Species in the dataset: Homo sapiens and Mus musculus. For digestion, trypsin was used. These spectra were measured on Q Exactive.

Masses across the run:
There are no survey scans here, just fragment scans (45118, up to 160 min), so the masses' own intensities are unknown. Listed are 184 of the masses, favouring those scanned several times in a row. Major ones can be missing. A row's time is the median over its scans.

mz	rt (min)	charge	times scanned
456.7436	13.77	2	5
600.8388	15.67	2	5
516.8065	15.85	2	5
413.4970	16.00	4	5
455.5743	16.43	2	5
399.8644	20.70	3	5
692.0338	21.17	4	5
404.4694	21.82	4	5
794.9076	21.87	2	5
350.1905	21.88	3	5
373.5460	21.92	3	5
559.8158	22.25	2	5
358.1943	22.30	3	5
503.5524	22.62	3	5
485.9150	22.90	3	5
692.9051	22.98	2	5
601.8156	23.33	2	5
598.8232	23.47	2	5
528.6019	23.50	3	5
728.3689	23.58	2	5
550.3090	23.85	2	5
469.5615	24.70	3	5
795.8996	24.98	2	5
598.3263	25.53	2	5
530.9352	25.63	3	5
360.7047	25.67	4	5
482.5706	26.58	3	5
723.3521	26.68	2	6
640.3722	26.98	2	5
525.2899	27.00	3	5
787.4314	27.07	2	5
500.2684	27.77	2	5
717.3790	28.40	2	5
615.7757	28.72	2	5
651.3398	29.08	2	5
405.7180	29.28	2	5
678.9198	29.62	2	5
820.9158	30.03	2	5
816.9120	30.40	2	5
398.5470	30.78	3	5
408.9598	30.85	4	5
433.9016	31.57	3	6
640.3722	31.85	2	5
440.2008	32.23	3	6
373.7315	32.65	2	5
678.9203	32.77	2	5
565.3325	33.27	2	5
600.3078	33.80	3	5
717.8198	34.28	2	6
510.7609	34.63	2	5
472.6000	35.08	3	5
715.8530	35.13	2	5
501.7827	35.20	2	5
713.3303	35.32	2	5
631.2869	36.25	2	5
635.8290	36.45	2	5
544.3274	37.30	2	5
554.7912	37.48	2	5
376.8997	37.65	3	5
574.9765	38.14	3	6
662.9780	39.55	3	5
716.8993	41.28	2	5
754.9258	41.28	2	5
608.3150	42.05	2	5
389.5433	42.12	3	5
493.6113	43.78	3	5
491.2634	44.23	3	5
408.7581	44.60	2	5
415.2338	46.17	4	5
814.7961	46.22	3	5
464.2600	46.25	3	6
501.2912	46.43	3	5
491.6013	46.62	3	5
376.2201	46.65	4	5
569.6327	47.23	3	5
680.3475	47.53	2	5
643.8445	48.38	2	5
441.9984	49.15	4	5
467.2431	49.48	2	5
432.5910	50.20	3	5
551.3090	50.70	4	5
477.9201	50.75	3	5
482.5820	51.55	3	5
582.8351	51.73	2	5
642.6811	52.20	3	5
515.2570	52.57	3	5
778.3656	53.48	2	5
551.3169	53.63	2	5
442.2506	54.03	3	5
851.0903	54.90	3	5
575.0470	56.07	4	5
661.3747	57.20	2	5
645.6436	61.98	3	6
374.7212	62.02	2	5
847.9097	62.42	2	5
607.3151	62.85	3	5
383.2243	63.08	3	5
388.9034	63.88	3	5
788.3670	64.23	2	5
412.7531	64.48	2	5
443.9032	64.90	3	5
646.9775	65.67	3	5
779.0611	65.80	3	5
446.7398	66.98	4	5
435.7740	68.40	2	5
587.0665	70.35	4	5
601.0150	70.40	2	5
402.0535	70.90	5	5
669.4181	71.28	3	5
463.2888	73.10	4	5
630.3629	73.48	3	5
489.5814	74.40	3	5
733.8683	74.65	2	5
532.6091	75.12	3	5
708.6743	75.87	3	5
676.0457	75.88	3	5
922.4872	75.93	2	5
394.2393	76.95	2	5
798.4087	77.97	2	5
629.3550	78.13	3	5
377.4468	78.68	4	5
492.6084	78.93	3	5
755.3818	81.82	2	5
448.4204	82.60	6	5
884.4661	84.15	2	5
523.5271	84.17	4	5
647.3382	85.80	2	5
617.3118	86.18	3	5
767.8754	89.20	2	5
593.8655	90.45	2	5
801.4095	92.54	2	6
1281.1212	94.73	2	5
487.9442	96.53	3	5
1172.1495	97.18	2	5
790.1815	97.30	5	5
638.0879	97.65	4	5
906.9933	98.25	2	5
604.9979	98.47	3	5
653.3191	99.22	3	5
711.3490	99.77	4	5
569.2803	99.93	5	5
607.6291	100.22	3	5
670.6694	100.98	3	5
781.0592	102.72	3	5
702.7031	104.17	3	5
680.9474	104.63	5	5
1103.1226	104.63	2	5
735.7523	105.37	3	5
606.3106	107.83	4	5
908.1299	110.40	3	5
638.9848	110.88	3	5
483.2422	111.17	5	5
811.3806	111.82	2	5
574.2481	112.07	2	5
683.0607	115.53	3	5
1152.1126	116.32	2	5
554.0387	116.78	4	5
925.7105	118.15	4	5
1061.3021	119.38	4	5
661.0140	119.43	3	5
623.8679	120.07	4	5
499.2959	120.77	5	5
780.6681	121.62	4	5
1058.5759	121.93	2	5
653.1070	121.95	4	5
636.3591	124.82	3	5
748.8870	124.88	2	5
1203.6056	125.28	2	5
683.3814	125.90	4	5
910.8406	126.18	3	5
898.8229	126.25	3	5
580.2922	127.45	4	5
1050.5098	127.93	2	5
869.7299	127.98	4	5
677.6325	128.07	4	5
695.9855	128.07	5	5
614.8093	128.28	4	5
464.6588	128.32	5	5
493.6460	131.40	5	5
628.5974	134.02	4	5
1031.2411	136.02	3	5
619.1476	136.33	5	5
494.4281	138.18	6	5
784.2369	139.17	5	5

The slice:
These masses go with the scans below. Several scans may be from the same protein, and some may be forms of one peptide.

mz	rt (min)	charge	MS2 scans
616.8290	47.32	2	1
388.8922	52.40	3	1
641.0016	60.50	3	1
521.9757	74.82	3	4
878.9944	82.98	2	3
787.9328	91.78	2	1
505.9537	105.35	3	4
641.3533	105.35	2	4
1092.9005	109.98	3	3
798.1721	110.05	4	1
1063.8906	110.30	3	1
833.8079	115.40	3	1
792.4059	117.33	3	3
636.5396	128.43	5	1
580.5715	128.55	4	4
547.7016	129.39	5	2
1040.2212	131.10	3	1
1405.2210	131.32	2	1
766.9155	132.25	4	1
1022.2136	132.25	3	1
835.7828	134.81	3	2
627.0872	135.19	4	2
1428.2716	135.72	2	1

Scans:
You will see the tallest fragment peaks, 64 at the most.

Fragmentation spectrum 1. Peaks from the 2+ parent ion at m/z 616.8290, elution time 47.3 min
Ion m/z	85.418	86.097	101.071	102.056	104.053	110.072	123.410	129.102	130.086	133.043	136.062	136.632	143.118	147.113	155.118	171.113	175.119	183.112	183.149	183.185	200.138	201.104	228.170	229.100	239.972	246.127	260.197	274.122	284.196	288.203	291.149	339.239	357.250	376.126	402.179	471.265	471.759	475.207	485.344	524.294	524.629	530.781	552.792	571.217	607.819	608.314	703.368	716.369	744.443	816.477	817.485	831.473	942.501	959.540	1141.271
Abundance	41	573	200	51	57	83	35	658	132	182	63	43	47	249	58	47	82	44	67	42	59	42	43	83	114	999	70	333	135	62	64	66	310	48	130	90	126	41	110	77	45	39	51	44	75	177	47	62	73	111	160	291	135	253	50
Assignment: C[+57.0215]LQSC[+57.0215]VKPLK
Conf.: 99%
Not ruled out: none close
From: Glutaminase kidney isoform, mitochondrial (GLS, O94925)
Marked peaks: a2 (246.127); y1-H2O (129.102); imm L/I (86.097); b2 (274.122); y3 (357.250); y7 (831.473); y8 (959.540); y1 (147.113); imm Q (101.071); a1 (133.043); precursor-NH3(2+) (608.314); y5-NH3(2+) (284.196); y8-NH3 (942.501); y1-NH3 (130.086); b3 (402.179); y8-NH3(2+) (471.759); y4 (485.344); y8-H2O(2+) (471.265); precursor-H2O(2+) (607.819); y6 (744.443); y2 (260.197); y3-H2O (339.239); internal-QSC[+57.0215] (376.126); internal-VK (228.170)

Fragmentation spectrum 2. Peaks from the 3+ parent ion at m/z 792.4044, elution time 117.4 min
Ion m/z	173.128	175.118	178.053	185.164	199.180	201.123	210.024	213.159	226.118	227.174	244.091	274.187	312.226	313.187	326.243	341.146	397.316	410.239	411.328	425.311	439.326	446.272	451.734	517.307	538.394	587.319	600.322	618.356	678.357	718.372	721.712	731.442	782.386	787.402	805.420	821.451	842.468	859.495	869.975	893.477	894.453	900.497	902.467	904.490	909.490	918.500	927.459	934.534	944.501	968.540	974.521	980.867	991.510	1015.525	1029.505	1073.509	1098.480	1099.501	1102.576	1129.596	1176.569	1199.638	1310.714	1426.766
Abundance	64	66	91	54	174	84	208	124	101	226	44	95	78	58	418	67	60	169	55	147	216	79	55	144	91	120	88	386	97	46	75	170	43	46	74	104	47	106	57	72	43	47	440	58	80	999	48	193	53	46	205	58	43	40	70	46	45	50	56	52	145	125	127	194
Assignment: ISQC[+57.0215]TPKVDFPQDQLTALTGR
Conf.: 99%
Not ruled out: none close
From: Malate dehydrogenase, mitochondrial (MDH2, P40926)
Marked peaks: y6 (618.356); y9 (974.521); y7 (731.442); b10 (1176.569); y5 (517.307); y11 (1199.638); internal-PKVDF (587.319); y8 (859.495); y11(2+) (600.322); b2 (201.123); y4 (446.272); y16(2+) (893.477); b9 (1029.505); internal-PQD (341.146); y1 (175.118); a2 (173.128); y10 (1102.576); y8-NH3 (842.468)

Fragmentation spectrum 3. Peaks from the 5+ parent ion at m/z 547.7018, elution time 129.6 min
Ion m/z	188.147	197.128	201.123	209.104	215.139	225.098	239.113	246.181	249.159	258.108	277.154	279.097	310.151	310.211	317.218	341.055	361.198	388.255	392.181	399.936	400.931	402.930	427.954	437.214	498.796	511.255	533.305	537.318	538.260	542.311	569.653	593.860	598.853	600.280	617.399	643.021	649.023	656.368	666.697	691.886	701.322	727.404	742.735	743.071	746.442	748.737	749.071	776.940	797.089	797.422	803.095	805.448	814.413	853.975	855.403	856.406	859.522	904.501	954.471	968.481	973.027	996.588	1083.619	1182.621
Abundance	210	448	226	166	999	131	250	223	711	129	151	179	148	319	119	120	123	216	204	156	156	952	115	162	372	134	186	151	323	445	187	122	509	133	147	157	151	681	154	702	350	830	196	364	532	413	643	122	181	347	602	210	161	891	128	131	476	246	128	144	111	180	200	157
Assignment: LTLYDIAHTPGVAADLSHIETKAAVK
Conf.: 99%
Not ruled out: none close
From: Malate dehydrogenase, mitochondrial (MDH2, P40926)
Marked peaks: b2 (215.139); y17(2+) (853.975); y14(2+) (727.404); internal-LY-CO (249.159); y13(2+) (691.886); y12(2+) (656.368); y22(3+) M+1 (749.071); y23(3+) (803.095); y7 (746.442); y11(2+) (598.853); y8 (859.522); b2-H2O (197.128); y10(2+) (542.311); y22(3+) (748.737); y9(2+) (498.796); b3-H2O (310.211); internal-HT (239.113); y18(2+) (904.501); internal-LS (201.123); y2 (246.181); y4 (388.255); y16(2+) (805.448); internal-LYD (392.181); y10 (1083.619); y17(3+) (569.653); y10-H2O(2+) (533.305); y9 (996.588); internal-YD (279.097); internal-AH (209.104); internal-DIAH (437.214); b11 (1182.621); y19(3+) (649.023); internal-LY (277.154); internal-AHT (310.151); y6 (617.399); internal-SH (225.098); internal-AAD (258.108); y15(2+) (776.940); y3 (317.218); y19(2+) (973.027)

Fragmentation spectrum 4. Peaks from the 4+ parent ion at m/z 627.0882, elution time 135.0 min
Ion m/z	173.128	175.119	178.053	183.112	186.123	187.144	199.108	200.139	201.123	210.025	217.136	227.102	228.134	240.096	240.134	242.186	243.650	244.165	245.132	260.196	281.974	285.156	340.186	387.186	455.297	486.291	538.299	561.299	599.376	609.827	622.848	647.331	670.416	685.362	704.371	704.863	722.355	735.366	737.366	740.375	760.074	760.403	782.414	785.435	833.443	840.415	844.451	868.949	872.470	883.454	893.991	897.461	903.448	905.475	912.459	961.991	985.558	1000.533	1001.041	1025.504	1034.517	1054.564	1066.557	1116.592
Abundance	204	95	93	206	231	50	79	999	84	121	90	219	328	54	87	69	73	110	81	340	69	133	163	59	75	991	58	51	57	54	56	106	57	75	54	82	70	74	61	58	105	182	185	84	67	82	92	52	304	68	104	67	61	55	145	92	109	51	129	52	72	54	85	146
Assignment: NLGIGKVSSFEEKMISDAIPELK
Conf.: 99%
Not ruled out: none close
From: Malate dehydrogenase, mitochondrial (MDH2, P40926)
Marked peaks: a2 (200.139); y4 (486.291); y2 (260.196); b2 (228.134); y8 (872.470); internal-GK (186.123); internal-PE (227.102); internal-IS-H2O (183.112); internal-IS-CO (173.128); y21(3+) M+1 (760.403); internal-IPE (340.186); y10 (1116.592); y16(2+) (912.459); b3 (285.156); y9 (985.558); y21(3+) (760.074); y17(2+) (961.991); internal-MI-CO (217.136); y7 (785.435); internal-IS (201.123); internal-MI (245.132); internal-PE-CO (199.108); y4(2+) (243.650); y2-H2O (242.186); y16-H2O(2+) (903.448); internal-EEK (387.186); y5 (599.376); y6 (670.416); y11(2+) (622.848); y19(2+) (1054.564); y15(2+) (868.949)

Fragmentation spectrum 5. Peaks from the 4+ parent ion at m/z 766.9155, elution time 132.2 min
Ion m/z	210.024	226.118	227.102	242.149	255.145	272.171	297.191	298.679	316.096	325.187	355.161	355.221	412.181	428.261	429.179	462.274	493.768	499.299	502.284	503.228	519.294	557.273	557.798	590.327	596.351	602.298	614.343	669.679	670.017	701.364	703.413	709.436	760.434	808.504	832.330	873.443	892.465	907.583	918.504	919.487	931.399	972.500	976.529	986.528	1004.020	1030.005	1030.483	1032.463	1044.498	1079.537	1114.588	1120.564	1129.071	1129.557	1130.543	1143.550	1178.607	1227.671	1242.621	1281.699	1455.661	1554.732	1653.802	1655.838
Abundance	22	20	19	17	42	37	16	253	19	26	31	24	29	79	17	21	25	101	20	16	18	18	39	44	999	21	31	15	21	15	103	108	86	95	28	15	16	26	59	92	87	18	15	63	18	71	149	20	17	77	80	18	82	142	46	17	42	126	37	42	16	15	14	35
Assignment: AAVKGYLGPEQLPDCLKGCDVVVIPAGVPR
Conf.: 99%
Not ruled out: none close
From: Malate dehydrogenase, mitochondrial (MDH2, P40926)
Marked peaks: y6 (596.351); y6(2+) (298.679); b12 (1227.671); y7 (709.436); b7 (703.413); y5 (499.299); y8 (808.504); y18(2+) (919.487); b8 (760.434); b22(2+) (1129.071); b11 (1114.588); y4 (428.261); b21(2+) (1079.537); b20(2+) (1030.005); b10 (986.528); b6 (590.327); b23(2+) (1178.607); y13 (1281.699); y2-NH3 (255.145); b11(2+) (557.798); y2 (272.171); b16 (1655.838); internal-PEQ (355.161); b12(2+) (614.343); internal-GPEQ (412.181); internal-PAGV (325.187); b10(2+) (493.768); y7(2+) (355.221); internal-KGYL (462.274); internal-PAG (226.118); internal-PE (227.102); internal-PDC (316.096); b22-NH3(2+) (1120.564); internal-PDCLK (557.273); internal-LPDC (429.179); b3 (242.149)

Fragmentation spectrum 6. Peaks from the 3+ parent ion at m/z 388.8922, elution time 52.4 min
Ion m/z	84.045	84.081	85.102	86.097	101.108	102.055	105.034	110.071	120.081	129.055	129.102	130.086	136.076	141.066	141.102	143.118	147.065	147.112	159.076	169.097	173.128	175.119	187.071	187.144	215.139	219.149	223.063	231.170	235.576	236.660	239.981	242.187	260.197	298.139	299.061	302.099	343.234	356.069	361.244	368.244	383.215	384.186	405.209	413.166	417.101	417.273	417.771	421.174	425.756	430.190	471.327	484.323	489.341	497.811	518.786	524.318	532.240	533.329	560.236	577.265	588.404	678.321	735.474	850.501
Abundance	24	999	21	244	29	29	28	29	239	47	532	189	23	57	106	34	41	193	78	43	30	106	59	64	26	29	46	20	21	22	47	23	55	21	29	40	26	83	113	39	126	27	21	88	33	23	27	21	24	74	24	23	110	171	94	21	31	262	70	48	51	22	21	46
Assignment: KGEDFVKTLK
Conf.: 99%
Not ruled out: none close
From: Malate dehydrogenase, mitochondrial (MDH2, P40926)
Marked peaks: imm K-NH3 (84.081); y1-H2O (129.102); imm L/I (86.097); imm F (120.081); y1 (147.112); y1-NH3 (130.086); precursor-NH3(3+) (383.215); y3 (361.244); y4 (489.341); y9(2+) (518.786); b4-NH3 (413.166); b4 (430.190); b5-NH3 (560.236); y2 (260.197); y5 (588.404); b5 (577.265); y7 (850.501); b2-NH3 (169.097); internal-GED (302.099); y6(2+) (368.244); a1 (101.108); imm E (102.055); y3-H2O (343.234); imm E-H2O (84.045); y7(2+) (425.756); y4-H2O (471.327); y2-H2O (242.187); y4-NH3(2+) (236.660); b3-NH3 (298.139); y6 (735.474)

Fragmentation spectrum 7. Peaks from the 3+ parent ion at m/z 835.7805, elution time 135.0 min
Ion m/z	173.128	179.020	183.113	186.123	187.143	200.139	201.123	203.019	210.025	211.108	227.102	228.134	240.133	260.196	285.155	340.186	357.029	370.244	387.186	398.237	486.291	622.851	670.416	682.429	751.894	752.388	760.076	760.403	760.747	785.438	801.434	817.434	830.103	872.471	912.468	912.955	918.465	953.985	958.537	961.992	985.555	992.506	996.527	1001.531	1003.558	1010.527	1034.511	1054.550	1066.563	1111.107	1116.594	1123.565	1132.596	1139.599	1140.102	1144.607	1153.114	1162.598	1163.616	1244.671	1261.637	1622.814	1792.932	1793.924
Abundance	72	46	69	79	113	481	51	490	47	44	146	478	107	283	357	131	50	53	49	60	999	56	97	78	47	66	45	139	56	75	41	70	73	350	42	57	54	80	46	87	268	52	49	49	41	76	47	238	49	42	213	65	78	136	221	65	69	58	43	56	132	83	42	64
Same neutral mass as scan 4, in a different charge state and at about the same time. The peaks in common include scan 4's y7, y8, y9, y10, y11(2+), y16(2+), y17(2+) and y19(2+).
Assignment: NLGIGKVSSFEEKMISDAIPELK
Conf.: 99%
Not ruled out: none close
From: Malate dehydrogenase, mitochondrial (MDH2, P40926)
Marked peaks: y4 (486.291); a2 (200.139); b2 (228.134); b3 (285.155); y8 (872.471); y2 (260.196); y9 (985.555); y19(2+) (1054.550); y21(2+) M+1 (1140.102); y10 (1116.594); internal-PE (227.102); y21(2+) (1139.599); b12 (1261.637); internal-IPE (340.186); y6 (670.416); y17(2+) (961.992); b18(2+) (953.985); internal-GK (186.123); b11 (1132.596); b7 (682.429); b19(2+) (1010.527); y7 (785.438); precursor-NH3(3+) (830.103); internal-IS-CO (173.128); b15(2+) (817.434); internal-IS-H2O (183.113); b14-NH3(2+) (752.388); b21(2+) (1123.565); b4 (398.237); y11(2+) (622.851); b17(2+) (918.465); a4 (370.244); internal-IS (201.123); b19-H2O(2+) (1001.531); internal-EEK (387.186); y13(2+) (751.894); b2-NH3 (211.108); y16(2+) (912.468); b10 (1003.558)

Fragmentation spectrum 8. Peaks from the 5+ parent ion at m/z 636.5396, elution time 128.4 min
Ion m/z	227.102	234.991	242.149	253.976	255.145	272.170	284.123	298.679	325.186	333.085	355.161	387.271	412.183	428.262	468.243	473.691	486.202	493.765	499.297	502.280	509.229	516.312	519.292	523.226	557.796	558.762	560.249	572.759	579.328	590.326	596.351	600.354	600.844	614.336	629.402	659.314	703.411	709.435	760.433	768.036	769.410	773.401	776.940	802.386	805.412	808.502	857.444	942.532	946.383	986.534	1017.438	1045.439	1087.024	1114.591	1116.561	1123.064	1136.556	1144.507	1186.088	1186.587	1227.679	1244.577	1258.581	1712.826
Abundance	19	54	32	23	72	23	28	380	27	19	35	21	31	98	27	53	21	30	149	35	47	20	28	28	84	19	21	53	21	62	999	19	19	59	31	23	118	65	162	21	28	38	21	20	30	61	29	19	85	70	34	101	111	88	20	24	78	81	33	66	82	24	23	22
Relative to scan 5, this peptide measures about 114.03 Da heavier. Recurring here: that scan's b12(2+), y2, y4, y5, y6, y6(2+), y7 and y8. Shifted by that mass, divided by the ion's charge: that scan's b20(2+) to 1087.024, b21(2+) to 1136.556, b22(2+) to 1186.088.
Assignment: AAVKGYLGPEQLPDC[+57.0215]LKGC[+57.0215]DVVVIPAGVPR
Conf.: 99%
Not ruled out: none close
From: Malate dehydrogenase, mitochondrial (MDH2, P40926)
Marked peaks: y6 (596.351); y6(2+) (298.679); b8 (760.433); y5 (499.297); b7 (703.411); b20(2+) (1087.024); y4 (428.262); b11 (1114.591); b11(2+) (557.796); b12 (1227.679); b21(2+) (1136.556); y2-NH3 (255.145); b10 (986.534); b22(2+) M+1 (1186.587); y7 (709.435); b6 (590.326); y8 (808.502); b12(2+) (614.336); internal-PEQ (355.161); b22(2+) (1186.088); b3 (242.149); internal-GPEQ (412.183); b10(2+) (493.765); internal-GPE (284.123); internal-PAGV (325.186); internal-PEQL (468.243); y2 (272.170); internal-LPDC[+57.0215] (486.202); y6-NH3 (579.328); internal-PE (227.102); internal-GC[+57.0215]D (333.085)

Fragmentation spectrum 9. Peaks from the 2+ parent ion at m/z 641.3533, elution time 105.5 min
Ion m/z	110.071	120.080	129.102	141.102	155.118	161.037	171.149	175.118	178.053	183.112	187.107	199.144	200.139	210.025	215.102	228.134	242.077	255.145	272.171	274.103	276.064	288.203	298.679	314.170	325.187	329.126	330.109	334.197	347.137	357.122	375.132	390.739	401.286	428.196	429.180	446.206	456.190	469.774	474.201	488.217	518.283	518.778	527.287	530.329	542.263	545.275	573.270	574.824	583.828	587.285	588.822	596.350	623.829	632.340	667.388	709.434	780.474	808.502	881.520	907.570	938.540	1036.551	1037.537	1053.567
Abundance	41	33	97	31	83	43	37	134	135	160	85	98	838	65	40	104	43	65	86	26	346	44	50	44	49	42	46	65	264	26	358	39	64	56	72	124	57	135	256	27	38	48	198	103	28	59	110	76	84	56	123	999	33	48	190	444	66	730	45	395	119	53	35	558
Compared with scan 5, this peptide measures about 1782.94 Da lighter. Shared peaks include that scan's y2, y6, y6(2+), y7 and y8.
Assignment: C[+57.0215]DVVVIPAGVPR
Conf.: 99%
Not ruled out: none close
From: Malate dehydrogenase, mitochondrial (MDH2, P40926)
Marked peaks: y6 (596.350); y8 (808.502); y7 (709.434); y9 (907.570); b3 (375.132); b2 (276.064); a3 (347.137); b4 (474.201); y1 (175.118); a4 (446.206); b5 (573.270); internal-AGV (228.134); internal-VV (199.144); y2 (272.171); internal-DV-CO (187.107); y2-NH3 (255.145); a5 (545.275); b4-H2O (456.190); y6(2+) (298.679); internal-PAGV (325.187); precursor-H2O(2+) (632.340); internal-DVV (314.170); internal-DV (215.102); internal-VV-CO (171.149); b3-H2O (357.122)

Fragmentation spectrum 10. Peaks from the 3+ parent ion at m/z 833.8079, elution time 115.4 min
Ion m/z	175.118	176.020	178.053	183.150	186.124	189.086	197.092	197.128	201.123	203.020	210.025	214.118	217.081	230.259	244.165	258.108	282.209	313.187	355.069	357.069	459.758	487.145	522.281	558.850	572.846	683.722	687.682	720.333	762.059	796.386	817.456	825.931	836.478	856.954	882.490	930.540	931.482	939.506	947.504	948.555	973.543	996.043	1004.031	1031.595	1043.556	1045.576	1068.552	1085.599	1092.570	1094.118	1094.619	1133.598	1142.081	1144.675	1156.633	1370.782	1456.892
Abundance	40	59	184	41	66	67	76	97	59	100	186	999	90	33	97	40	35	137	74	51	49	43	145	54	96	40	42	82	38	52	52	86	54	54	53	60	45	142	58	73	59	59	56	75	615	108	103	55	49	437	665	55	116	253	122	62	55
Assignment: VNVPVIGGHAGKTIIPLISQC[+57.0215]TPK
Conf.: 90%
Not ruled out: none close
From: Malate dehydrogenase, mitochondrial (MDH2, P40926)
Marked peaks: b2 (214.118); y21(2+) M+1 (1094.619); y9 (1043.556); y21(2+) (1094.118); y9(2+) (522.281); y18(2+) (939.506); b3 (313.187); y10 (1156.633); y20(2+) (1045.576); internal-VP (197.128); y2 (244.165); y6 (720.333); b2-NH3 (197.092); a2 (186.124); y12 (1370.782); internal-IS (201.123); y19(2+) (996.043); y21-NH3(2+) (1085.599); y16(2+) (882.490)

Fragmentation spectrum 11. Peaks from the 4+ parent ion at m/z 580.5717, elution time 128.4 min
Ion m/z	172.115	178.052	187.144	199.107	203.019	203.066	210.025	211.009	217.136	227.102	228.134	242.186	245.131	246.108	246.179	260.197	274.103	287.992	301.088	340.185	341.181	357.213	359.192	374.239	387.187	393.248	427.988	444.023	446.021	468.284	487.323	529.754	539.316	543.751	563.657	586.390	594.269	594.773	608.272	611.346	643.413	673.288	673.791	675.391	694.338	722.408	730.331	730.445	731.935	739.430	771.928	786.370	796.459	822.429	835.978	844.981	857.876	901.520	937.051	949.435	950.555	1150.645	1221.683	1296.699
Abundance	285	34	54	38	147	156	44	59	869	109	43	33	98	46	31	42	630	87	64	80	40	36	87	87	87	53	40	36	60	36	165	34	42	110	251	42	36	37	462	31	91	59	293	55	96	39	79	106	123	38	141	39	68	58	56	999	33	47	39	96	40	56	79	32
Assignment: MISDAIPELKASIKKGEDFVK
Conf.: 99%
Not ruled out: none close
From: Malate dehydrogenase, mitochondrial (MDH2, P40926)
Marked peaks: y15(2+) (844.981); a2 (217.136); internal-SDA (274.103); y15(3+) (563.657); internal-SD (203.066); y13(2+) (731.935); internal-PE (227.102); b2 (245.131); y6 (694.338); internal-ISDA (387.187); internal-IPE (340.185); y11 (1221.683); y14(2+) (796.459); y7 (822.429); y10 (1150.645); y15-H2O(2+) (835.978); y12(2+) (675.391); y3 (393.248); y16(2+) (901.520); internal-PELKA (539.316); y17(2+) (937.051); internal-PE-CO (199.107); internal-PELK (468.284); internal-LK (242.186); y11(2+) (611.346); y2 (246.179)
Further peaks fit a co-eluting peptide: TREGNDLYHEMIESGVINLK [z=4] - y2 (260.197); y3 (374.239); y4 (487.323); y5 (586.390); y6 (643.413); b6 (673.288); y7 (730.445); b7 (786.370); b8 (949.435)

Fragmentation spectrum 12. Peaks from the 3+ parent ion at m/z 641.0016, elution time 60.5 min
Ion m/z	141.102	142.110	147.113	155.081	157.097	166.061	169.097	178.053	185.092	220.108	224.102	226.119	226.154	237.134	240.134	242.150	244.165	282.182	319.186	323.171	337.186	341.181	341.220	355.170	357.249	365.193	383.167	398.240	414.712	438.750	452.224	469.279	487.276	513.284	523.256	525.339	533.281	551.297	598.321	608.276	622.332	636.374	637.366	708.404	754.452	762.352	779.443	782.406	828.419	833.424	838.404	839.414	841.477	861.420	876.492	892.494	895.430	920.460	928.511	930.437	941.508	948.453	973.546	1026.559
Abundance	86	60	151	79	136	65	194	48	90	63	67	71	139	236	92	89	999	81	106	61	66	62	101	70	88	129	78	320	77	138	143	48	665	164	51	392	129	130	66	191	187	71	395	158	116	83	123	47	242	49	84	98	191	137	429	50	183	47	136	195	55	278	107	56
Assignment: GSTHPQPGVSPPAAPAAPGPK
Conf.: 99%
Not ruled out: none close
From: Glutaminase kidney isoform, mitochondrial (GLS, O94925)
Marked peaks: y2 (244.165); y11(2+) (487.276); y10 (876.492); y7 (637.366); y4 (398.240); b10 (948.453); b10-H2O (930.437); internal-PA (169.097); b6 (608.276); y8 (708.404); y1 (147.113); y2-H2O (226.154); y10(2+) (438.750); b9 (861.420); internal-GV (157.097); y9 (779.443); y11 (973.546); y7(2+) (319.186); b19(2+) (839.414); internal-PAA (240.134); internal-SP (185.092); internal-PA-CO (141.102); b8 (762.352); internal-PG (155.081); b4 (383.167); internal-PQ (226.119); a4 (355.170); internal-PPAA (337.186); internal-PGVS (341.181); internal-PQP (323.171); b11(2+) (523.256); a9 (833.424); y5 (469.279); a10 (920.460)

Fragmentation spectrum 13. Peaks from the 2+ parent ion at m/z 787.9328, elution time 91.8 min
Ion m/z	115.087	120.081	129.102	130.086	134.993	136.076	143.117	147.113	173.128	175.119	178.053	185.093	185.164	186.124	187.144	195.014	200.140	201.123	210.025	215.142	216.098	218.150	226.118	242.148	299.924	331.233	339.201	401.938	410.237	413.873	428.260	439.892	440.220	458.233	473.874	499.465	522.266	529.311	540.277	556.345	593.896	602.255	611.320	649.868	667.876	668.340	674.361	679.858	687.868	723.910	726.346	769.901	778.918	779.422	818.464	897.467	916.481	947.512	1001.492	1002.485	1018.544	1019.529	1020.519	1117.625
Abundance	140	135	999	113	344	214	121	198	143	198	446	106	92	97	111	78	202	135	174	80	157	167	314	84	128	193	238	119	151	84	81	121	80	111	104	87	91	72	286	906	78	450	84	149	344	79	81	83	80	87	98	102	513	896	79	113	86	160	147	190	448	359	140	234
Assignment: QSGGKVADYIPQLAK
Conf.: 99%
Not ruled out: none close
From: Glutaminase kidney isoform, mitochondrial (GLS, O94925)
Marked peaks: y1-H2O (129.102); y5 (556.345); precursor-NH3(2+) (779.422); precursor-H2O(2+) (778.918); y9 (1018.544); internal-PQ (226.118); b6-NH3 (540.277); internal-IPQ (339.201); y10 (1117.625); imm Y (136.076); y2-H2O (200.140); y1 (147.113); y3 (331.233); b10-NH3 (1002.485); y2 (218.150); y8 (947.512); b2 (216.098); internal-PQLA (410.237); b10-H2O (1001.492); y2-NH3 (201.123); y1-NH3 (130.086); b5 (458.233); b8-NH3 (726.346); internal-GK (186.124); y14(2+) (723.910); internal-QL (242.148); b7-NH3 (611.320); b5-H2O (440.220)

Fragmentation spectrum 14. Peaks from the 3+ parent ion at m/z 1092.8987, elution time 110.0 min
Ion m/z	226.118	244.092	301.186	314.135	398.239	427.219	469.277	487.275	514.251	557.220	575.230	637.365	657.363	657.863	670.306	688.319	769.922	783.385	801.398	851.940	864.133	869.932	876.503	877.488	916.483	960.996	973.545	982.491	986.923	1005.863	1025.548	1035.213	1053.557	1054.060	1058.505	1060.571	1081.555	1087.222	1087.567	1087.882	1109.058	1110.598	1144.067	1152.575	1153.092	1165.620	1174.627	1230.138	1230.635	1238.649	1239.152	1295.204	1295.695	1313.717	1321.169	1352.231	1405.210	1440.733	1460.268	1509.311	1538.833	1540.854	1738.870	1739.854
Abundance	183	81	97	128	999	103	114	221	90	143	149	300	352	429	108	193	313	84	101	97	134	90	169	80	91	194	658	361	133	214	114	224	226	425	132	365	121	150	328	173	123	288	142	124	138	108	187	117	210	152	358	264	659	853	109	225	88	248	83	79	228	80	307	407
Against scan 12, the neutral mass is about 1355.69 Da heavier. Shared peaks include that scan's y4, y5, y7, y10, y11 and y11(2+). Shifted by that mass: that scan's b4 to 1738.870 (b17 here).
Assignment: SSSPSEILQELGKGSTHPQPGVSPPAAPAAPGPK
Conf.: 90%
Not ruled out: none close
From: Glutaminase kidney isoform, mitochondrial (GLS, O94925)
Marked peaks: y4 (398.239); y15 (1313.717); y15-H2O (1295.695); y11 (973.545); y15(2+) M+1 (657.863); y23(2+) M+1 (1054.060); y12 (1060.571); b19(2+) (982.491); y26(2+) M+1 (1239.152); y15(2+) (657.363); y17(2+) (769.922); b17 (1738.870); y7 (637.365); y27(2+) (1295.204); y17 (1538.833); y23(2+) (1053.557); y11(2+) (487.275); y31(3+) (1005.863); y26-NH3(2+) M+1 (1230.635); y21(2+) (960.996); b7 (688.319); y25(2+) (1174.627); internal-PQ (226.118); y10 (876.503); y26(2+) (1238.649); precursor-NH3(3+) (1087.222); b6 (575.230); b6-H2O (557.220); b23-NH3(2+) (1144.067); b10 (1058.505); internal-PSE (314.135); b23(2+) (1152.575); b22(2+) (1109.058); y26-NH3(2+) (1230.138); y5 (469.277); b7-H2O (670.306); y25-H2O(2+) (1165.620); internal-PSEI (427.219); b8 (801.398); y3 (301.186); b17(2+) (869.932); b8-H2O (783.385); b3-H2O (244.092)

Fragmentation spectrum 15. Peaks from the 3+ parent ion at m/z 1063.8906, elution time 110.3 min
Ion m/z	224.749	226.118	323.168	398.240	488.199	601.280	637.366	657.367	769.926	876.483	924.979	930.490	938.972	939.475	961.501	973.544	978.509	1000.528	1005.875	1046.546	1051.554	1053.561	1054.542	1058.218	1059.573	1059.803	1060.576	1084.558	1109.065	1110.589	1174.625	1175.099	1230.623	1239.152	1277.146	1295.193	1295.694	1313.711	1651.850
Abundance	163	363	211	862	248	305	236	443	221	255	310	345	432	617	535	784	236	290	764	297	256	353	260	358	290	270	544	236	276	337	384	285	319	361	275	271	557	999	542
Relative to scan 14, this peptide measures about 87.02 Da lighter. Recurring here: that scan's y11, y12, y15, y15(2+), y17(2+), y23(2+), y25(2+) and y27(2+). Moved by the same mass, divided by the ion's charge: that scan's b6 to 488.199 (b5 here), b7 to 601.280 (b6 here), b17 to 1651.850 (b16 here), b19(2+) to 938.972 (b18(2+) here), b23(2+) to 1109.065 (b22(2+) here).
Assignment: SSPSEILQELGKGSTHPQPGVSPPAAPAAPGPK
Conf.: 90%
Not ruled out: none close
From: Glutaminase kidney isoform, mitochondrial (GLS, O94925)
Marked peaks: y15 (1313.711); y4 (398.240); y11 (973.544); b18(2+) M+1 (939.475); y15-H2O (1295.694); y12 (1060.576); b16 (1651.850); y15(2+) (657.367); b18(2+) (938.972); y25(2+) (1174.625); internal-PQ (226.118); precursor-NH3(3+) (1058.218); y23(2+) (1053.561); b6 (601.280); b22(2+) (1109.065); b26(2+) (1277.146); y27(2+) (1295.193); y10 (876.483); b5 (488.199); b19-H2O(2+) (978.509); b10 (1084.558); y7 (637.366); y17(2+) (769.926)

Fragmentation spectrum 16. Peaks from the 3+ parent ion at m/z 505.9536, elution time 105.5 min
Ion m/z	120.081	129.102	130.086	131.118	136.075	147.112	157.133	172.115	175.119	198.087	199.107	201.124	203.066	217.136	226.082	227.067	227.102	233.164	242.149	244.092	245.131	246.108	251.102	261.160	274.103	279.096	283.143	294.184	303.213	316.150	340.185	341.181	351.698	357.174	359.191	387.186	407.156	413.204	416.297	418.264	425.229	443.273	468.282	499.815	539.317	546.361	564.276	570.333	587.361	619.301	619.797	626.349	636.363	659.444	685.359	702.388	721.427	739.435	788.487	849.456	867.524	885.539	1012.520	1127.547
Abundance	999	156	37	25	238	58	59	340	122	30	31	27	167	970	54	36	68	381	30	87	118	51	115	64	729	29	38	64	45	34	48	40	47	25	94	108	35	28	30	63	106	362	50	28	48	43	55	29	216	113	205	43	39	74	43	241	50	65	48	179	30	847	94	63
Relative to scan 11, this peptide measures about 803.42 Da lighter. The peaks in common include that scan's b2. Shifted by that mass, divided by the ion's charge: that scan's y11 to 418.264 (y4 here), y15(2+) to 443.273 (y8(2+) here), y16(2+) to 499.815 (y9(2+) here).
Assignment: MISDAIPELKASIK
Conf.: 99%
Not ruled out: none close
From: Malate dehydrogenase, mitochondrial (MDH2, P40926)
Marked peaks: a2 (217.136); y8 (885.539); internal-SDA (274.103); y8(2+) (443.273); y1-H2O (129.102); b2 (245.131); internal-ISDA (387.186); y6 (659.444); y4 (418.264); y1 (147.112); internal-PELK (468.282); y7 (788.487); internal-PELKA (539.317); internal-IPE (340.185); internal-PELKAS (626.349); y5 (546.361); y12(2+) (636.363); y1-NH3 (130.086); internal-ISD (316.150); y8-H2O (867.524); y9(2+) (499.815); y4-NH3(2+) (201.124)
Further peaks fit a co-eluting peptide: FLQDYFDGNLKR [z=3] - y1 (175.119); b2 (261.160); y2 (303.213); y3 (416.297); y5 (587.361); y6 (702.388); y7 (849.456); y8 (1012.520); y9 (1127.547)

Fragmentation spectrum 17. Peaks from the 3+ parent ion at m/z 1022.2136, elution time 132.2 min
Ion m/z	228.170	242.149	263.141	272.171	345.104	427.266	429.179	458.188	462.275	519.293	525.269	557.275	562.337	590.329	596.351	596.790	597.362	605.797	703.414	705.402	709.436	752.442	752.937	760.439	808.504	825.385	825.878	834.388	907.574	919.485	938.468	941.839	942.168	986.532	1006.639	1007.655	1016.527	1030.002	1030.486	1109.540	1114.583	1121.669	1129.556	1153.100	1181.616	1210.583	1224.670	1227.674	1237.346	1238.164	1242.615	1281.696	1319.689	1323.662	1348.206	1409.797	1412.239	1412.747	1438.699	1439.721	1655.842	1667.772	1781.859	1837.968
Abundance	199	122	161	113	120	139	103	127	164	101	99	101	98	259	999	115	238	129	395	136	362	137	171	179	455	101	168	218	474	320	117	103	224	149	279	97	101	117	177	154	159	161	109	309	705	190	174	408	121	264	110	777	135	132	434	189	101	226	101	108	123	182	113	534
Same neutral mass as scan 5, in a different charge state and at about the same time. The peaks in common include that scan's b16, b20(2+), y2, y6, y7, y8, y13 and y18(2+).
Assignment: AAVKGYLGPEQLPDCLKGCDVVVIPAGVPR
Conf.: 99%
Not ruled out: none close
From: Malate dehydrogenase, mitochondrial (MDH2, P40926)
Marked peaks: y6 (596.351); y13 (1281.696); y23(2+) (1181.616); y18 (1837.968); y9 (907.574); y8 (808.504); y26(2+) (1348.206); b12 (1227.674); b7 (703.414); y7 (709.436); y18(2+) (919.485); y22(2+) (1153.100); y10 (1006.639); y24(2+) (1238.164); b6 (590.329); y27(2+) M+1 (1412.747); y27(3+) M+1 (942.168); internal-VK (228.170); y14 (1409.797); b8 (760.439); y12 (1224.670); y15-H2O(2+) (752.937); y11 (1121.669); b11 (1114.583); b10 (986.532); b5 (427.266); y14(2+) (705.402); y25(2+) (1319.689); b16 (1655.842); b3 (242.149); b20(2+) (1030.002); y2 (272.171); internal-LPDC (429.179); y27(3+) (941.839); y27(2+) (1412.239); internal-PDCLK (557.275); a6 (562.337)

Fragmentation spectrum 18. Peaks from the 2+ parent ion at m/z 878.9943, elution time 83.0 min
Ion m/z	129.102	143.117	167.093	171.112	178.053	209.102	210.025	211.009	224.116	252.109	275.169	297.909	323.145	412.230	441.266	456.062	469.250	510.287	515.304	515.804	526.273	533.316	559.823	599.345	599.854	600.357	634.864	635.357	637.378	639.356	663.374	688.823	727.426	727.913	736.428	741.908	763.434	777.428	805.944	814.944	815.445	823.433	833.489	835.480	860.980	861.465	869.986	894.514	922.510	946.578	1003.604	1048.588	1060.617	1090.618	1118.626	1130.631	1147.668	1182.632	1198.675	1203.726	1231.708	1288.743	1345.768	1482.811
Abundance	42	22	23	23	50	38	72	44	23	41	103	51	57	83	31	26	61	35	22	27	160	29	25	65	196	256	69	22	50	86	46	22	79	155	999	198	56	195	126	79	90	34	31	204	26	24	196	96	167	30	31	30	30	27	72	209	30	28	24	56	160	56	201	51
Assignment: GLDPARVNVPVIGGHAGK
Conf.: 99%
Not ruled out: none close
From: Malate dehydrogenase, mitochondrial (MDH2, P40926)
Marked peaks: y15(2+) (736.428); y12-NH3 (1130.631); y9 (835.480); b14 (1345.768); b15(2+) (741.908); precursor-H2O(2+) (869.986); b16(2+) (777.428); b9 (922.510); y6 (526.273); b12 (1231.708); y15-NH3(2+) (727.913); b17(2+) (805.944); y3 (275.169); a9 (894.514); y7 (639.356); y4 (412.230); b11 (1118.626); y5 (469.250); internal-GGHA (323.145); a12 (1203.726); b13 (1288.743); b15 (1482.811); internal-PARVNV (637.378); y1-H2O (129.102); internal-GGH (252.109); internal-HA (209.102); b10(2+) (510.287); b8 (823.433); y11 (1048.588); y12 (1147.668); b11(2+) (559.823); b2 (171.112); a2 (143.117)

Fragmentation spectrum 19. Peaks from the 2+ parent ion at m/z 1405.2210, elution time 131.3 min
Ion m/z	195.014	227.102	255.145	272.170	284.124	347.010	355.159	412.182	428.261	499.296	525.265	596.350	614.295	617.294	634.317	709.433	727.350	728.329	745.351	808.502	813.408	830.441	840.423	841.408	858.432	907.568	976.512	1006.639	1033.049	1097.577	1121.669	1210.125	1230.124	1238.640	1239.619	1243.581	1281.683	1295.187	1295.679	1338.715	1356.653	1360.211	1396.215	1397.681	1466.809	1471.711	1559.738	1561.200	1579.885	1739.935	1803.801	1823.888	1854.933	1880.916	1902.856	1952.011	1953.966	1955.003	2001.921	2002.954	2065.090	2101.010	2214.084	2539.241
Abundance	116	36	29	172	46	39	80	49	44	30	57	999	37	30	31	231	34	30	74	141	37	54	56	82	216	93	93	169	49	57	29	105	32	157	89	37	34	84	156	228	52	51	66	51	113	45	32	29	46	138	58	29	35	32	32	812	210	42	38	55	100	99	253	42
Compared with scan 17, the neutral mass is about 255.19 Da lighter. The peaks in common include that scan's y2, y6, y7, y8, y9, y10 and y11.
Assignment: GYLGPEQLPDC[+57.0215]LKGC[+57.0215]DVVVIPAGVPR
Conf.: 99%
Not ruled out: none close
From: Malate dehydrogenase, mitochondrial (MDH2, P40926)
Marked peaks: y6 (596.350); y18 (1952.011); b20 (2214.084); y7 (709.433); y13 (1338.715); b8 (858.432); y2 (272.170); y10 (1006.639); y23(2+) (1238.640); y24(2+) M+1 (1295.679); y8 (808.502); y16 (1739.935); y14 (1466.809); y22(2+) (1210.125); y19 (2065.090); b19 (2101.010); y18(2+) (976.512); y9 (907.568); y24(2+) (1295.187); b8-NH3 (841.408); internal-PEQ (355.159); b7 (745.351); precursor-H2O(2+) (1396.215); b16 (1803.801); b8-H2O (840.423); a8 (830.441); y19(2+) (1033.049); internal-GPEQ (412.182); y15 (1579.885); internal-GPE (284.124); b13 (1471.711); y4 (428.261); b18 (2001.921); internal-PDC[+57.0215]LK (614.295); internal-PE (227.102); y17 (1854.933); y12 (1281.683); b7-H2O (727.350); y23-NH3(2+) (1230.124); b17 (1902.856); b7-NH3 (728.329); b6 (617.294); y5 (499.296); y2-NH3 (255.145); y11 (1121.669)

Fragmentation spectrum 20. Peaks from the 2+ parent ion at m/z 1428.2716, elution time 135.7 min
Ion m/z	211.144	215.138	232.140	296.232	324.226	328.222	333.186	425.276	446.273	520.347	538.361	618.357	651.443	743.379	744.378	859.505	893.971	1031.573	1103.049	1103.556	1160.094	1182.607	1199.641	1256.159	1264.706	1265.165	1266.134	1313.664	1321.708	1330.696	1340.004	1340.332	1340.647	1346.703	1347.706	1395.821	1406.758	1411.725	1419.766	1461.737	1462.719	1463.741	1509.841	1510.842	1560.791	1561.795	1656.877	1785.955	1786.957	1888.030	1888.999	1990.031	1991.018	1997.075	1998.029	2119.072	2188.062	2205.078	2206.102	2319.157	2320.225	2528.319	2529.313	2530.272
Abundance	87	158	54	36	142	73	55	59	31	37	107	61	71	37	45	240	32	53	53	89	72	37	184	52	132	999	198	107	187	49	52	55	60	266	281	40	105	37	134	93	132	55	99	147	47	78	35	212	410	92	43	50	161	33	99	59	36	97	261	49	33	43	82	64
Compared with scan 2, this peptide measures about 480.34 Da heavier. Shared peaks include scan 2's y4, y6, y8 and y11. Moved by the same mass: that scan's b9 to 1509.841 (b14 here), b10 to 1656.877 (b15 here).
Assignment: TIIPLISQCTPKVDFPQDQLTALTGR
Conf.: 99%
Not ruled out: none close
From: Malate dehydrogenase, mitochondrial (MDH2, P40926)
Marked peaks: y16 M+1 (1786.957); y12 M+1 (1347.706); y12 (1346.703); y8 (859.505); y16 (1785.955); y11 (1199.641); b2 (215.138); b14 M+1 (1510.842); internal-IIP (324.226); precursor-NH3(2+) (1419.766); b5 (538.361); b14 (1509.841); y20 (2205.078); y13 (1461.737); y20(2+) M+1 (1103.556); y23 M+1 (2529.313); y14 M+1 (1561.795); b3 (328.222); b6 (651.443); y6 (618.357); b4 (425.276); y3 (333.186); y2 (232.140); y20(2+) (1103.049); y23-NH3(2+) (1256.159); y18 (1990.031); y14 (1560.791); y23 (2528.319); y11-NH3 (1182.607); b5-H2O (520.347); y20-NH3 (2188.062); b15 (1656.877); b18 (1997.075); y4 (446.273)

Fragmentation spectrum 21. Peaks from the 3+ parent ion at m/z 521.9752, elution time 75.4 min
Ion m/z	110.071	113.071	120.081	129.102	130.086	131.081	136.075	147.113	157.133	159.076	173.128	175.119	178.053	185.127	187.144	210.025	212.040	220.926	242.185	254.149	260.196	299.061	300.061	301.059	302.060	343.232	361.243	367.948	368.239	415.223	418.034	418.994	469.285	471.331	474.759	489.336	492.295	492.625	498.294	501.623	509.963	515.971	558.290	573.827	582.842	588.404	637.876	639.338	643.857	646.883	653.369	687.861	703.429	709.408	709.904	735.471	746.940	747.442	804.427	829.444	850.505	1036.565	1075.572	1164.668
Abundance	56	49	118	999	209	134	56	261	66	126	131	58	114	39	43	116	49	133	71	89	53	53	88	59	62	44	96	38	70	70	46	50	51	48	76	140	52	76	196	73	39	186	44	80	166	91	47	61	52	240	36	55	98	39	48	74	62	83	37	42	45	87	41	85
Relative to scan 6, this peptide measures about 399.25 Da heavier. Recurring here: that scan's y1, y2, y3, y4, y5, y6, y6(2+) and y7. Shifted by that mass: scan 6's b4 to 829.444 (b8 here).
Assignment: ASIKKGEDFVKTLK
Conf.: 99%
Not ruled out: none close
From: Malate dehydrogenase, mitochondrial (MDH2, P40926)
Marked peaks: y1-H2O (129.102); y1 (147.113); y11(2+) (646.883); y1-NH3 (130.086); y13(3+) (498.294); precursor-H2O(3+) (515.971); y10(2+) (582.842); y4 (489.336); a2 (131.081); b2 (159.076); imm F (120.081); y12(2+) (703.429); y3 (361.243); y5 (588.404); b3-H2O (254.149); y9 (1036.565); y10 (1164.668); y13(2+) M+1 (747.442); y10-H2O(2+) (573.827); y6 (735.471); y2-H2O (242.185); y6(2+) (368.239); b8(2+) (415.223); y13(2+) (746.940); y2 (260.196); b12-H2O(2+) (643.857); y12(3+) (469.285); y4-H2O (471.331); b13(2+) M+1 (709.904); y11-H2O(2+) (637.876); y7 (850.505); y3-H2O (343.232); b8 (829.444); b10 (1075.572); b13(2+) (709.408)

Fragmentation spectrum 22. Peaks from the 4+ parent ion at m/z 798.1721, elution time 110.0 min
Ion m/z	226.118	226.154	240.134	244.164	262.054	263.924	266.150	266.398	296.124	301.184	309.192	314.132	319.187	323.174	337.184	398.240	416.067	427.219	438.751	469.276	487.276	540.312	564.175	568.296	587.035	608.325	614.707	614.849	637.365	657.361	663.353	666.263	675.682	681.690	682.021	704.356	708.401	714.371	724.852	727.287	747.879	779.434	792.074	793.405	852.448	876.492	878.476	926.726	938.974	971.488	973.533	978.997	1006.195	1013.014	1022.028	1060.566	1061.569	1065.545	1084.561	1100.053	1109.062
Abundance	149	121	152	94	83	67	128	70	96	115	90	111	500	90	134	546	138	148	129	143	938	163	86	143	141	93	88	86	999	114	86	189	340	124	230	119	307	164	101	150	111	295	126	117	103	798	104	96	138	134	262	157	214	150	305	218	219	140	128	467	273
The same neutral mass as scan 15, at another charge and at about the same time. Shared peaks include that scan's b18(2+), b22(2+), y4, y7, y10, y11, y12 and y15(2+).
Assignment: SSPSEILQELGKGSTHPQPGVSPPAAPAAPGPK
Conf.: 90%
Not ruled out: none close
From: Glutaminase kidney isoform, mitochondrial (GLS, O94925)
Marked peaks: y7 (637.365); y11(2+) (487.276); y10 (876.492); y4 (398.240); y7(2+) (319.187); b22-H2O(2+) (1100.053); y8 (708.401); y9 (779.434); b22(2+) (1109.062); y11 (973.533); y12 M+1 (1061.569); y12 (1060.566); b7 (714.371); y6 (540.312); b19-NH3(2+) (978.997); internal-PAA (240.134); internal-PQ (226.118); internal-PSEI (427.219); y5 (469.276); b21(2+) (1065.545); b18(2+) (938.974); internal-PPAA (337.184); y10(2+) (438.751); b10 (1084.561); internal-PPA (266.150); y2-H2O (226.154); y3 (301.184); y15(2+) (657.361); internal-PSE (314.132); internal-PSE-H2O (296.124); y2 (244.164)

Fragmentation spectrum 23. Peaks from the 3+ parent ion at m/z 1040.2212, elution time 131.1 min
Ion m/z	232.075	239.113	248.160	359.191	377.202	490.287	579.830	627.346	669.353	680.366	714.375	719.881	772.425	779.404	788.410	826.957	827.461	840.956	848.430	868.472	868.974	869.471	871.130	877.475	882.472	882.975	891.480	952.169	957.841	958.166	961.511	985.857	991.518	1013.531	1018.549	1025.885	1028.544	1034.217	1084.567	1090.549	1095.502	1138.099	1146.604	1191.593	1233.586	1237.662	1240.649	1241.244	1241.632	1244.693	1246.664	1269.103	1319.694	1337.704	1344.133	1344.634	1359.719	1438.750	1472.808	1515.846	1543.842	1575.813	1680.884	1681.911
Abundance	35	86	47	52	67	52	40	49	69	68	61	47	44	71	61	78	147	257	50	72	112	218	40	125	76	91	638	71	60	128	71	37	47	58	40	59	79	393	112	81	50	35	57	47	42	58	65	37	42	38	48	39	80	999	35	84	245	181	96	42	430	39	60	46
Assignment: NSPLVSRLTLYDIAHTPGVAADLSHIETK
Conf.: 99%
Not ruled out: none close
From: Malate dehydrogenase, mitochondrial (MDH2, P40926)
Marked peaks: y13 (1337.704); b16(2+) (891.480); b14 (1543.842); precursor-H2O(3+) (1034.217); b15(2+) (840.956); b12 (1359.719); y14 (1438.750); y7 (827.461); y10 (1084.567); b13 (1472.808); b16-NH3(2+) (882.975); internal-HT (239.113); y13-H2O (1319.694); b16-H2O(2+) (882.472); y15-H2O(2+) (779.404); y13(2+) (669.353); b12(2+) (680.366); y3 (377.202); y12 (1240.649); y15(2+) (788.410); y6 (714.375); y9 (1013.531); b24-H2O(2+) (1237.662); b22(2+) (1146.604); y4 (490.287); y3-H2O (359.191); y5 (627.346); b24(2+) (1246.664); y2 (248.160); y14(2+) (719.881); b14(2+) (772.425); a14 (1515.846); y15 (1575.813); b11 (1244.693); b22-NH3(2+) (1138.099)

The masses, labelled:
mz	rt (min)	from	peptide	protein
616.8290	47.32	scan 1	C[+57.0215]LQSC[+57.0215]VKPLK	GLS
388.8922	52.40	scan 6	KGEDFVKTLK	MDH2
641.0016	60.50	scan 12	GSTHPQPGVSPPAAPAAPGPK	GLS
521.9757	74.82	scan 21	ASIKKGEDFVKTLK	MDH2
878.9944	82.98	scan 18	GLDPARVNVPVIGGHAGK	MDH2
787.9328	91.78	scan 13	QSGGKVADYIPQLAK	GLS
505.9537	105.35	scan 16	MISDAIPELKASIK	MDH2
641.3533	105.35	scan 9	C[+57.0215]DVVVIPAGVPR	MDH2
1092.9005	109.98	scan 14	SSSPSEILQELGKGSTHPQPGVSPPAAPAAPGPK	GLS
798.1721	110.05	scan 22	SSPSEILQELGKGSTHPQPGVSPPAAPAAPGPK	GLS
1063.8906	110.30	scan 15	SSPSEILQELGKGSTHPQPGVSPPAAPAAPGPK	GLS
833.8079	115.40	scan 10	VNVPVIGGHAGKTIIPLISQC[+57.0215]TPK	MDH2
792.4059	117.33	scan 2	ISQC[+57.0215]TPKVDFPQDQLTALTGR	MDH2
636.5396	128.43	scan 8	AAVKGYLGPEQLPDC[+57.0215]LKGC[+57.0215]DVVVIPAGVPR	MDH2
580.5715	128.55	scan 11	MISDAIPELKASIKKGEDFVK	MDH2
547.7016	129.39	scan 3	LTLYDIAHTPGVAADLSHIETKAAVK	MDH2
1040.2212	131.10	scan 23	NSPLVSRLTLYDIAHTPGVAADLSHIETK	MDH2
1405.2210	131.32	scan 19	GYLGPEQLPDC[+57.0215]LKGC[+57.0215]DVVVIPAGVPR	MDH2
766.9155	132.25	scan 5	AAVKGYLGPEQLPDCLKGCDVVVIPAGVPR	MDH2
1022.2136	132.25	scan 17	AAVKGYLGPEQLPDCLKGCDVVVIPAGVPR	MDH2
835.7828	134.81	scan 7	NLGIGKVSSFEEKMISDAIPELK	MDH2
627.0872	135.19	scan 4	NLGIGKVSSFEEKMISDAIPELK	MDH2
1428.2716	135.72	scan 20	TIIPLISQCTPKVDFPQDQLTALTGR	MDH2

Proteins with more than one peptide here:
- Scans 1, 12, 13, 14, 15 and 22: 5 peptides of Glutaminase kidney isoform, mitochondrial (GLS, O94925). These scans cover residues 73-106, 241-255 and 283-292 of its 669 residues.
- Scans 2, 3, 4, 5, 6, 7, 8, 9, 10, 11, 16, 17, 18, 19, 20, 21 and 23: 14 peptides of Malate dehydrogenase, mitochondrial (MDH2, P40926). These scans cover residues 46-104, 186-229 and 302-338 of its 338 residues.